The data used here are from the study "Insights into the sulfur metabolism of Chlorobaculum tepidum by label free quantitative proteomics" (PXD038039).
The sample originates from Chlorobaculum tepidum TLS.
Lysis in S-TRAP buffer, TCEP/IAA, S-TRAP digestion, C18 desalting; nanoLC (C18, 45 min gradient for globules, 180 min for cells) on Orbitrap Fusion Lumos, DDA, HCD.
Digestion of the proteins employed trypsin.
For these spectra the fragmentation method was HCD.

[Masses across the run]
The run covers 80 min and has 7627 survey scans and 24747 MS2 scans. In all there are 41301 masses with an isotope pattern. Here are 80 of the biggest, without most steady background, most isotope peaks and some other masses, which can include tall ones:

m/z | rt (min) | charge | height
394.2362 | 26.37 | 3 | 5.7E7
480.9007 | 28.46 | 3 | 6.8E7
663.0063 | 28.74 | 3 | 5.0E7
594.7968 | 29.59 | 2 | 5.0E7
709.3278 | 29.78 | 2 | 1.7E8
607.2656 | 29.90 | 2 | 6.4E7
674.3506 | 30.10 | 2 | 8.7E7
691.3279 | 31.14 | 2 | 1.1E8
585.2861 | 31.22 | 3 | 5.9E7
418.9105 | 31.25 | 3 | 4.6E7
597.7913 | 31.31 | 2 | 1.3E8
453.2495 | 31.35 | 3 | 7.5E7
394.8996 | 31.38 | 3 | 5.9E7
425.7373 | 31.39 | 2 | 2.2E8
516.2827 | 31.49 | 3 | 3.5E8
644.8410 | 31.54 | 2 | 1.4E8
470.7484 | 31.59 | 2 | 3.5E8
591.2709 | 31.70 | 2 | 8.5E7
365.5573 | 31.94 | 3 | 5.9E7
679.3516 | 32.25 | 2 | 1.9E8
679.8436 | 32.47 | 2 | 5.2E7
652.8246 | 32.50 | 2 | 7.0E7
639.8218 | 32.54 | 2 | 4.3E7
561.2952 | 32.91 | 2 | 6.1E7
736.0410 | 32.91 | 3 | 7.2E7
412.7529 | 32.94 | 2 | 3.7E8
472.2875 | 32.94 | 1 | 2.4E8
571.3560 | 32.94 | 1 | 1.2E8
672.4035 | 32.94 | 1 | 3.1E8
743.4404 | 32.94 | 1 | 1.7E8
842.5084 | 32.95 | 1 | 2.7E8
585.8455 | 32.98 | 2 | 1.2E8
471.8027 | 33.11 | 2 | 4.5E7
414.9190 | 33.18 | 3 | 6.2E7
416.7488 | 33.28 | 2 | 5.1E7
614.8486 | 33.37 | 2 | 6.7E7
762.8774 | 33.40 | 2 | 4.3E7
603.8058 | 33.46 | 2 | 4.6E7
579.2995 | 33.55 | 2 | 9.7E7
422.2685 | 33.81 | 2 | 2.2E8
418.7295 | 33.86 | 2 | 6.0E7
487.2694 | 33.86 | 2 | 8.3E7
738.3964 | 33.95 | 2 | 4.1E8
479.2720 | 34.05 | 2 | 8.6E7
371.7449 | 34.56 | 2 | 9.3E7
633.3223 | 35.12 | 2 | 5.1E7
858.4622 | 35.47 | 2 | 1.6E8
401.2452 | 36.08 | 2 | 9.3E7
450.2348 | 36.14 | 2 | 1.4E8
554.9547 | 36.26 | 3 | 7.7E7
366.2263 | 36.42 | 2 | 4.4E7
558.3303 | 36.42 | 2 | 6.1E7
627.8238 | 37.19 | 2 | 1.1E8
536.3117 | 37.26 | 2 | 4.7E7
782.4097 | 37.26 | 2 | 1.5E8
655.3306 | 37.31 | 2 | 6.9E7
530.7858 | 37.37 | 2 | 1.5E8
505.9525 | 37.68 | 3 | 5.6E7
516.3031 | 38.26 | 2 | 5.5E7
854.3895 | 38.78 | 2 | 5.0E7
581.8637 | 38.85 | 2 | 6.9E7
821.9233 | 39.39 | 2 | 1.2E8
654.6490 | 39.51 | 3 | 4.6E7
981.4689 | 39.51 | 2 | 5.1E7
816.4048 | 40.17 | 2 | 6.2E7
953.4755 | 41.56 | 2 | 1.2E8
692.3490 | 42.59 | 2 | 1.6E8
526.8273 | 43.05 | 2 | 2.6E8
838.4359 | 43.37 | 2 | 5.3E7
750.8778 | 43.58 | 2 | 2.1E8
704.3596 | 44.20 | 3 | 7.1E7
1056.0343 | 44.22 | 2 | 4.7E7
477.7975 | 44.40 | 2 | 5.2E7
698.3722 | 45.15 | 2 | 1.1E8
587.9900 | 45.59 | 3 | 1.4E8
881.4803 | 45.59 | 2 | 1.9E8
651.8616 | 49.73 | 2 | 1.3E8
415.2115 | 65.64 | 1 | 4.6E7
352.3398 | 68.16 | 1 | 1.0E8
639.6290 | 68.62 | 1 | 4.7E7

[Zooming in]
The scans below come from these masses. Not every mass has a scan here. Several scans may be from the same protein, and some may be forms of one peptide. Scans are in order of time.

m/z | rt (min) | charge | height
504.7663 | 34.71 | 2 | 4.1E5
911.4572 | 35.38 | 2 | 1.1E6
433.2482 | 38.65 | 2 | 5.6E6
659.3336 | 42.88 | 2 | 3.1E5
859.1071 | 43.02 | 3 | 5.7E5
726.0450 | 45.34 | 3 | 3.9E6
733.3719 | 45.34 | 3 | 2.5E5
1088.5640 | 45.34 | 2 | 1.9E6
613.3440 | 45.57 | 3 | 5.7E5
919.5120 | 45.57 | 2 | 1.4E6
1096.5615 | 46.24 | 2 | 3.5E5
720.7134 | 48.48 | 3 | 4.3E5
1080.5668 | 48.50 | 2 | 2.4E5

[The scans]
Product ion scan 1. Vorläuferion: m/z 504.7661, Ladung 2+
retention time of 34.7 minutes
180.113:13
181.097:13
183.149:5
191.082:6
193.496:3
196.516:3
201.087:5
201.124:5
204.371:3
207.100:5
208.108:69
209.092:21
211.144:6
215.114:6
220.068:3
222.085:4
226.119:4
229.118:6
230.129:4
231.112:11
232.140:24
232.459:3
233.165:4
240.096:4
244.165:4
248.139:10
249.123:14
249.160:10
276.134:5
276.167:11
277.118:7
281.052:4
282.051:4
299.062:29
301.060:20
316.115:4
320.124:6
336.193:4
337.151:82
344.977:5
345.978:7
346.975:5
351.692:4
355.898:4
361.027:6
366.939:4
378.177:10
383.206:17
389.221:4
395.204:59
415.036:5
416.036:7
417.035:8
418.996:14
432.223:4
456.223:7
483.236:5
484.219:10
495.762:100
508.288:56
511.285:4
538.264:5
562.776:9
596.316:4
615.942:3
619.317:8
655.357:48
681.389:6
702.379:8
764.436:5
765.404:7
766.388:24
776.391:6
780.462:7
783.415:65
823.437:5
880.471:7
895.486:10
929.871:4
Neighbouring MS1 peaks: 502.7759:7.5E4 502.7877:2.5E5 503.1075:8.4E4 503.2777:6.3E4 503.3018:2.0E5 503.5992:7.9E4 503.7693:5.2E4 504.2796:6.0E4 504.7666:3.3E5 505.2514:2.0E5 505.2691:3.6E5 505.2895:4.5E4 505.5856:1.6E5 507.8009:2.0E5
Ion assignments:
| m/z | ion |
|---|---|
| 232.14 | y2 +GR |
| 395.20 | y3 +Y |
| 508.29 | y4 +L |
| 655.36 | y5 +F |
| 783.42 | y6 +Q |
| 880.47 | y7 +P |
| 226.12 | b2 +QP |
| 215.11 | y2-NH3 |
| 378.18 | y3-NH3 |
| 766.39 | y6-NH3 |
| 432.22 | y7-NH3²⁺ |
| 208.11 | b2-H2O |
| 209.09 | b2-NH3 |
| 337.15 | b3-NH3 |
| 483.24 | b4-H2O |
| 484.22 | b4-NH3 |
| 596.32 | b5-H2O |
| 495.76 | parent-H2O²⁺ |
| 248.14 | int. QF-CO |
| 276.13 | int. QF |
| 389.22 | int. QFL |
Ranked matches:
* QPQFLYGR (0.99)

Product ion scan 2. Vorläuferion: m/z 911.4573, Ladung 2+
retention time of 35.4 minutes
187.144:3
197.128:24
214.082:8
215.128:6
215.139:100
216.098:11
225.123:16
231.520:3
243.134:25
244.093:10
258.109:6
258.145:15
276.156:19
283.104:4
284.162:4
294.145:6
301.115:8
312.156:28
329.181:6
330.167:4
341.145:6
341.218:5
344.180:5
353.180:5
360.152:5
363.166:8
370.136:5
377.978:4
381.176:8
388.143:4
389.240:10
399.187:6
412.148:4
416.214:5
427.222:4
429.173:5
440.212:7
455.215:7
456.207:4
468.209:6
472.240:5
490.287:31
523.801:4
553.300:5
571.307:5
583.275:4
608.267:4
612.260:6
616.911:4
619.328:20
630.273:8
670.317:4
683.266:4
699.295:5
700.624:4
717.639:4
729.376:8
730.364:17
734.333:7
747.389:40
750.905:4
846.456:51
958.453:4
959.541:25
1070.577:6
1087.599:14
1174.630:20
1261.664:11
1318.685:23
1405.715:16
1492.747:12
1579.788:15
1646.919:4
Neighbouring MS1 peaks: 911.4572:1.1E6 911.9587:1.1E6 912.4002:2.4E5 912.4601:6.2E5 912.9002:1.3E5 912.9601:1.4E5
Ion assignments:
| m/z | ion |
|---|---|
| 276.16 | y2 +EK |
| 389.24 | y3 +I |
| 490.29 | y4 +T |
| 619.33 | y5 +E |
| 747.39 | y6 +Q |
| 846.46 | y7 +V |
| 959.54 | y8 +I |
| 1087.60 | y9 +Q |
| 1174.63 | y10 +S |
| 1261.66 | y11 +S |
| 1318.69 | y12 +G |
| 1405.72 | y13 +S |
| 1492.75 | y14 +S |
| 1579.79 | y15 +S |
| 243.13 | b2 +EI |
| 330.17 | b3 +S |
| 258.15 | y2-H2O |
| 729.38 | y6-H2O |
| 730.36 | y6-NH3 |
| 1070.58 | y9-NH3 |
| 225.12 | b2-H2O |
| 312.16 | b3-H2O |
| 399.19 | b4-H2O |
| 630.27 | b7-H2O |
| 958.45 | b10-H2O |
| 215.14 | a2 |
| 216.10 | int. SQ |
| 258.11 | int. QE |
| 329.18 | int. SQI |
| 341.22 | int. QIV |
| 344.18 | int. ETI |
| 360.15 | int. GSSQ |
| 416.21 | int. SSQI |
| 472.24 | int. QETI |
Ranked matches:
* EISSSGSSQIVQETIEK (0.99)

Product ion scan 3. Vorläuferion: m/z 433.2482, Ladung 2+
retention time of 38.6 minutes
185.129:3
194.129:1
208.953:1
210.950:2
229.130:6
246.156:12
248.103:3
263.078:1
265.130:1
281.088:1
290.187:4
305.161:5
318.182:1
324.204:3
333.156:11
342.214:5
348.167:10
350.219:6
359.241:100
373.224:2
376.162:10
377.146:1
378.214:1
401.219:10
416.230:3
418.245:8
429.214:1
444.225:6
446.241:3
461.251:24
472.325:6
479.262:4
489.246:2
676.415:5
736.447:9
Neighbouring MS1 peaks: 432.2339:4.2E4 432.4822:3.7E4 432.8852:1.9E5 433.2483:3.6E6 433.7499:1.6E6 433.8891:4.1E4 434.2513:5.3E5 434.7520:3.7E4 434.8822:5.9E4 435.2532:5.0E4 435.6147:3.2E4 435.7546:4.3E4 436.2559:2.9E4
Ion assignments: no ion series assigned
Ranked matches: unassigned

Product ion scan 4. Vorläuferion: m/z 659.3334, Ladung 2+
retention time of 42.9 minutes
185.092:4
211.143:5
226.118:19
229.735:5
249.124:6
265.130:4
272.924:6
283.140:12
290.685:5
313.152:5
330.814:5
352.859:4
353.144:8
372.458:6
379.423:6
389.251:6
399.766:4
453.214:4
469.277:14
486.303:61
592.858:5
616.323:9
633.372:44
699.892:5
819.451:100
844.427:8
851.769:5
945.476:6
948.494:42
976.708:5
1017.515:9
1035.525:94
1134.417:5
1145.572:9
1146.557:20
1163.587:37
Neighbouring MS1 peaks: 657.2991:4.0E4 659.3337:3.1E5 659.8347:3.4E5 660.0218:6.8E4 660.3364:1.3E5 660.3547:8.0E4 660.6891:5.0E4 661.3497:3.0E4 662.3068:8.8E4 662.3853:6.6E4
Ion assignments:
| m/z | ion |
|---|---|
| 389.25 | y3 +TIR |
| 486.30 | y4 +P |
| 633.37 | y5 +F |
| 819.45 | y6 +W |
| 948.49 | y7 +E |
| 1035.53 | y8 +S |
| 1163.59 | y9 +Q |
| 283.14 | b3 +GPQ |
| 469.28 | y4-NH3 |
| 1017.52 | y8-H2O |
| 1145.57 | y9-H2O |
| 1146.56 | y9-NH3 |
| 265.13 | b3-H2O |
| 353.14 | b4-NH3 |
| 226.12 | int. PQ |
| 313.15 | int. PQS |
Ranked matches:
* GPQSEWFPTIR (0.99)

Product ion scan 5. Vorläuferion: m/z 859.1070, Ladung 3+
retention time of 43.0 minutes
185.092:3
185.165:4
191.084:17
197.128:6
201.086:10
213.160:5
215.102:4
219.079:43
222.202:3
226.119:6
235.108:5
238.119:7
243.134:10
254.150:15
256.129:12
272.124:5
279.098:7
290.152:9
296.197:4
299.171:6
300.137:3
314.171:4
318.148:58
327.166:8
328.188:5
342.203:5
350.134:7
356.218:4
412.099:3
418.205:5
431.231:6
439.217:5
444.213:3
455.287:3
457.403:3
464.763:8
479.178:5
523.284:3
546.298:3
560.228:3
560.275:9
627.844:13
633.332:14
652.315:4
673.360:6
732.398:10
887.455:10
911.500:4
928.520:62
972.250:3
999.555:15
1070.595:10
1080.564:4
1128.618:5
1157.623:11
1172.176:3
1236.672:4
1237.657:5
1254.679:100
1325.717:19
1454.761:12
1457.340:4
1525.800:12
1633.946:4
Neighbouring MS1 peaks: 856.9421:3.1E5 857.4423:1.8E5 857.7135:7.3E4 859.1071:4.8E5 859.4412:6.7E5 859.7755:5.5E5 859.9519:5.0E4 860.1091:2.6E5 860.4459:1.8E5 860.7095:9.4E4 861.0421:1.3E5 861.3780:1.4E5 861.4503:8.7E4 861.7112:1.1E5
Ion assignments:
| m/z | ion |
|---|---|
| 418.21 | y3 +QDR |
| 546.30 | y4 +K |
| 633.33 | y5 +S |
| 732.40 | y6 +V |
| 928.52 | y8 +PV |
| 464.76 | y8²⁺ |
| 999.56 | y9 +A |
| 1070.60 | y10 +A |
| 1157.62 | y11 +S |
| 1254.68 | y12 +P |
| 627.84 | y12²⁺ |
| 1325.72 | y13 +A |
| 1454.76 | y14 +E |
| 1525.80 | y15 +A |
| 219.08 | b2 +M[Oxidation]A |
| 318.15 | b3 +V |
| 431.23 | b4 +I |
| 560.28 | b5 +E |
| 673.36 | b6 +L |
| 887.46 | b8 +VD |
| 911.50 | y8-NH3 |
| 1236.67 | y12-H2O |
| 1237.66 | y12-NH3 |
| 254.15 | b3-CH4SO |
| 300.14 | b3-H2O |
| 191.08 | a2 |
| 290.15 | a3 |
| 185.09 | int. PS |
| 185.17 | int. VI-CO |
| 197.13 | int. PV |
| 201.09 | int. AE |
| 213.16 | int. VI |
| 215.10 | int. VD |
| 235.11 | int. YA |
| 238.12 | int. APS-H2O |
| 243.13 | int. IE |
| 256.13 | int. APS |
| 272.12 | int. AEA |
| 279.10 | int. DY |
| 296.20 | int. PVV |
| 327.17 | int. APSA |
| 328.19 | int. LVD |
| 342.20 | int. VIE |
| 350.13 | int. DYA |
| 356.22 | int. IEL |
| 455.29 | int. VIEL |
| 479.18 | int. DYAE |
| 523.28 | int. PSAAPV |
Ranked matches:
* M[Oxidation]AVIELVDYAEAPSAAPVVSKQDR (0.99)

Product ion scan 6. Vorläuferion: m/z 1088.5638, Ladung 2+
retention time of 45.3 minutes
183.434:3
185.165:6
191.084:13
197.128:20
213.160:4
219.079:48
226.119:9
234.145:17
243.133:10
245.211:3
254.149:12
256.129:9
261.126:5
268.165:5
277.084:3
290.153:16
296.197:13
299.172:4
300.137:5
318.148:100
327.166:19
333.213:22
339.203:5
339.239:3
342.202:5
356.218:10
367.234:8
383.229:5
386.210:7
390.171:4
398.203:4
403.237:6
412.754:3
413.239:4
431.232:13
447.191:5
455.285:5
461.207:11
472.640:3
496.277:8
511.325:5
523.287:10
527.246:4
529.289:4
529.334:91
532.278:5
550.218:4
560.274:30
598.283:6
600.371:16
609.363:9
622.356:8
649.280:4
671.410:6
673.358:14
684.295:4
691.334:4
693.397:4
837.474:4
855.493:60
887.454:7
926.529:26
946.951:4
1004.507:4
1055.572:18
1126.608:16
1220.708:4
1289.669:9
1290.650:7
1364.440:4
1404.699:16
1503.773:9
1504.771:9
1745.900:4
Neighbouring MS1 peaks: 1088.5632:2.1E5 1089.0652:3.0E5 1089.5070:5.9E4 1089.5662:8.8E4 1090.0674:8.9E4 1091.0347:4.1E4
Against scan 5, the neutral mass is about 399.19 Da lighter. The peaks in common include scan 5's b2, b3, b4, b5, b6 and b8. Moved by the same mass: that scan's y5 to 234.15 (y2 here), y6 to 333.21 (y3 here), y8 to 529.33 (y5 here), y9 to 600.37 (y6 here), y10 to 671.41 (y7 here).
Ion assignments:
| m/z | ion |
|---|---|
| 234.15 | y2 +SK |
| 333.21 | y3 +V |
| 529.33 | y5 +PV |
| 600.37 | y6 +A |
| 671.41 | y7 +A |
| 855.49 | y9 +PS |
| 926.53 | y10 +A |
| 1055.57 | y11 +E |
| 1126.61 | y12 +A |
| 1289.67 | y13 +Y |
| 1404.70 | y14 +D |
| 1503.77 | y15 +V |
| 1745.90 | y17 +EL |
| 219.08 | b2 +M[Oxidation]A |
| 318.15 | b3 +V |
| 431.23 | b4 +I |
| 560.27 | b5 +E |
| 673.36 | b6 +L |
| 887.45 | b8 +VD |
| 511.33 | y5-H2O |
| 837.47 | y9-H2O |
| 254.15 | b3-CH4SO |
| 300.14 | b3-H2O |
| 367.23 | b4-CH4SO |
| 496.28 | b5-CH4SO |
| 609.36 | b6-CH4SO |
| 191.08 | a2 |
| 290.15 | a3 |
| 403.24 | a4 |
| 532.28 | a5 |
| 185.17 | int. VI-CO |
| 197.13 | int. PV |
| 213.16 | int. VI |
| 243.13 | int. IE |
| 256.13 | int. APS |
| 268.17 | int. APV |
| 296.20 | int. PVV |
| 327.17 | int. APSA |
| 339.20 | int. AAPV |
| 342.20 | int. VIE |
| 356.22 | int. IEL |
| 383.23 | int. PVVS |
| 413.24 | int. AVIE |
| 455.29 | int. VIEL |
| 523.29 | int. PSAAPV |
| 1504.77 | y15 isotope |
Ranked matches:
* M[Oxidation]AVIELVDYAEAPSAAPVVSK (0.99)

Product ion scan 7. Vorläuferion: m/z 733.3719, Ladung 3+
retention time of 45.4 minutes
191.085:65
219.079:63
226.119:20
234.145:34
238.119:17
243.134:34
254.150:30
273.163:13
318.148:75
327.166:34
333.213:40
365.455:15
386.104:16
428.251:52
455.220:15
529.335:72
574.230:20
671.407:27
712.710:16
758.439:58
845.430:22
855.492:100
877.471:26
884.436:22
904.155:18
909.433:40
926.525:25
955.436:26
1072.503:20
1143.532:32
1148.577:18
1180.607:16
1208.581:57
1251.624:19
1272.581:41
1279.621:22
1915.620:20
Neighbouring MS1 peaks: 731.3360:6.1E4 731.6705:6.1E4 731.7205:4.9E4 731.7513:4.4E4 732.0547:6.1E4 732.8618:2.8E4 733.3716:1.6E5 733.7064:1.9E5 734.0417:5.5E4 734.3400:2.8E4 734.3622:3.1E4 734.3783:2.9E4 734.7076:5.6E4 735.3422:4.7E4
Against scan 6, this peptide measures about 21.98 Da heavier. Shared peaks include scan 6's b2, b3, y2, y3, y5, y7, y9 and y10. Shifted by that mass: that scan's b8 to 909.43.
Ion assignments:
| m/z | ion |
|---|---|
| 234.15 | y2 +SK |
| 333.21 | y3 +V |
| 529.34 | y5 +PV |
| 671.41 | y7 +AA |
| 758.44 | y8 +S |
| 855.49 | y9 +P |
| 428.25 | y9²⁺ |
| 926.53 | y10 +A |
| 884.44 | y17²⁺ |
| 219.08 | b2 +M[Oxidation]A |
| 318.15 | b3 +V |
| 909.43 | b8 |
| 1072.50 | b9 +Y |
| 1143.53 | b10 +A |
| 1272.58 | b11 +E |
| 254.15 | b3-CH4SO |
| 1208.58 | b11-CH4SO |
| 1279.62 | b12-CH4SO |
| 191.09 | a2 |
| 327.17 | int. APSA |
Ranked matches:
* M[Oxidation]AVIELVDYAEAPSAAPVVSK with a sodium ion in place of a proton (+21.982 Da); the site is not settled (0.90)

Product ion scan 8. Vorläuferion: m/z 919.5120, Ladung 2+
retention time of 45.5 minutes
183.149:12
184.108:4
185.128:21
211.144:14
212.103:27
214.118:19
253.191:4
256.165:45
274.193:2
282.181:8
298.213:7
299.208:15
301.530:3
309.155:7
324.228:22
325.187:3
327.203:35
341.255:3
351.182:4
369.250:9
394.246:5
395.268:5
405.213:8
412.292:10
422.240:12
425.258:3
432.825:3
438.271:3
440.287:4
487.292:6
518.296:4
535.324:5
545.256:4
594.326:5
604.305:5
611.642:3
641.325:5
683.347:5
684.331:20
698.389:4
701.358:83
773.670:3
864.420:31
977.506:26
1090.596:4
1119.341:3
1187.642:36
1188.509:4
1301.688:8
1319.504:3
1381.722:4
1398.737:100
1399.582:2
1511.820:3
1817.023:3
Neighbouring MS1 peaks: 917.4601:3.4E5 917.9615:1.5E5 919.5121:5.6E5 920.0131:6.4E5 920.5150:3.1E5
Ion assignments:
| m/z | ion |
|---|---|
| 604.31 | y6 |
| 701.36 | y7 +P |
| 864.42 | y8 +Y |
| 977.51 | y9 +L |
| 1090.60 | y10 +I |
| 1187.64 | y11 +P |
| 594.33 | y11²⁺ |
| 1301.69 | y12 +N |
| 1398.74 | y13 +P |
| 1511.82 | y14 +L |
| 185.13 | b2 +LA |
| 256.17 | b3 +A |
| 327.20 | b4 +A |
| 440.29 | b5 +L |
| 683.35 | y7-H2O |
| 684.33 | y7-NH3 |
| 1381.72 | y13-NH3 |
| 299.21 | a4 |
| 412.29 | a5 |
| 183.15 | int. LP-CO |
| 184.11 | int. PN-CO |
| 211.14 | int. LP |
| 212.10 | int. PN |
| 214.12 | int. AAA |
| 282.18 | int. ALP |
| 309.16 | int. PNP |
| 324.23 | int. PIL |
| 325.19 | int. LPN |
| 422.24 | int. LPNP |
| 438.27 | int. NPIL |
| 487.29 | int. PILY |
| 535.32 | int. PNPIL |
| 698.39 | int. PNPILY |
Ranked matches:
* LAAALPNPILYPPTGSSR (0.99)

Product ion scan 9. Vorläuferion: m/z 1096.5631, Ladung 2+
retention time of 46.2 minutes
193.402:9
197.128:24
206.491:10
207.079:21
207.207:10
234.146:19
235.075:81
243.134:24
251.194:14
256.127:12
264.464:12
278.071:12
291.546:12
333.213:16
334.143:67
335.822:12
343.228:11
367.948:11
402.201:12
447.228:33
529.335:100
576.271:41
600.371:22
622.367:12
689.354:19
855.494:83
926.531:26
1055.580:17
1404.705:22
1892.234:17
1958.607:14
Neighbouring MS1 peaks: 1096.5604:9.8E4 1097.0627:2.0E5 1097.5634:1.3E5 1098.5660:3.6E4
Relative to scan 6, the neutral mass is about 16.00 Da heavier. The peaks in common include scan 6's y2, y3, y5, y6, y9, y10, y11 and y14. Shifted by that mass: that scan's b2 to 235.08, b3 to 334.14, b4 to 447.23, b5 to 576.27, b6 to 689.35.
Ion assignments:
| m/z | ion |
|---|---|
| 234.15 | y2 +SK |
| 333.21 | y3 +V |
| 529.34 | y5 +PV |
| 600.37 | y6 +A |
| 855.49 | y9 +PSA |
| 926.53 | y10 +A |
| 1055.58 | y11 +E |
| 1404.71 | y14 +DYA |
| 235.08 | b2 +M[Dioxidation]A |
| 334.14 | b3 +V |
| 447.23 | b4 +I |
| 576.27 | b5 +E |
| 689.35 | b6 +L |
| 207.08 | a2 |
| 197.13 | int. PV |
| 243.13 | int. IE |
Ranked matches:
* M[Dioxidation]AVIELVDYAEAPSAAPVVSK (0.90)

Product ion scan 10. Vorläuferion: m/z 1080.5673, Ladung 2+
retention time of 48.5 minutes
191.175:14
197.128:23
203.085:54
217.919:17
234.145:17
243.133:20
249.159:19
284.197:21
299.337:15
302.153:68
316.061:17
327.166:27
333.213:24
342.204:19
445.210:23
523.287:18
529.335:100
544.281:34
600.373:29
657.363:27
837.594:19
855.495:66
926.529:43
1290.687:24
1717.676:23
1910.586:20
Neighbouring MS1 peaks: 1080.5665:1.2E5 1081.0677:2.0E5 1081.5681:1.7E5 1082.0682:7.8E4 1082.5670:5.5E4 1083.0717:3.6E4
Relative to scan 6, this peptide measures about 15.99 Da lighter. Recurring here: scan 6's y2, y3, y5, y6, y9 and y10. Shifted by that mass: scan 6's b2 to 203.09, b3 to 302.15, b5 to 544.28, b6 to 657.36.
Ion assignments:
| m/z | ion |
|---|---|
| 234.15 | y2 +SK |
| 333.21 | y3 +V |
| 529.34 | y5 +PV |
| 600.37 | y6 +A |
| 855.50 | y9 +PSA |
| 926.53 | y10 +A |
| 203.09 | b2 +MA |
| 302.15 | b3 +V |
| 544.28 | b5 +IE |
| 657.36 | b6 +L |
| 197.13 | int. PV |
| 243.13 | int. IE |
| 284.20 | int. AVI |
| 327.17 | int. APSA |
| 342.20 | int. VIE |
| 523.29 | int. PSAAPV |
Ranked matches:
* MAVIELVDYAEAPSAAPVVSK (0.99)

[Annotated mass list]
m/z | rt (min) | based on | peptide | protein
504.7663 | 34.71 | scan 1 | QPQFLYGR | bchZ
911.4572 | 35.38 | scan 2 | EISSSGSSQIVQETIEK | bchZ
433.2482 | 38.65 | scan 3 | unknown | -
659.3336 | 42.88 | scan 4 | GPQSEWFPTIR | bchZ
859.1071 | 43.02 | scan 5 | M[Oxidation]AVIELVDYAEAPSAAPVVSKQDR | rplQ
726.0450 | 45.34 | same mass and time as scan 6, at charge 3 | M[Oxidation]AVIELVDYAEAPSAAPVVSK | rplQ
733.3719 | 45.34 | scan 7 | M[Oxidation]AVIELVDYAEAPSAAPVVSK plus a sodium ion in place of a proton (+21.982 Da), site not determined | rplQ
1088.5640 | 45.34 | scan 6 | M[Oxidation]AVIELVDYAEAPSAAPVVSK | rplQ
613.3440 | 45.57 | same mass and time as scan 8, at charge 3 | LAAALPNPILYPPTGSSR | mtgA
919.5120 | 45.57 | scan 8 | LAAALPNPILYPPTGSSR | mtgA
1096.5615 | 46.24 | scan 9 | M[Dioxidation]AVIELVDYAEAPSAAPVVSK | rplQ
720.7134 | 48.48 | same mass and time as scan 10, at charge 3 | MAVIELVDYAEAPSAAPVVSK | rplQ
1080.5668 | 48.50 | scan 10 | MAVIELVDYAEAPSAAPVVSK | rplQ

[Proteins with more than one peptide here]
- Scans 1, 2 and 4: 3 peptides of Chlorophyllide reductase subunit Z (bchZ, Q8KAN1). These scans cover residues 67-83, 276-286 and 333-340 of its 468 residues.
- Scans 5, 6, 7, 9 and 10: 2 peptides of Large ribosomal subunit protein bL17 (rplQ, Q8KAJ9). These scans cover residues 110-133 of its 157 residues.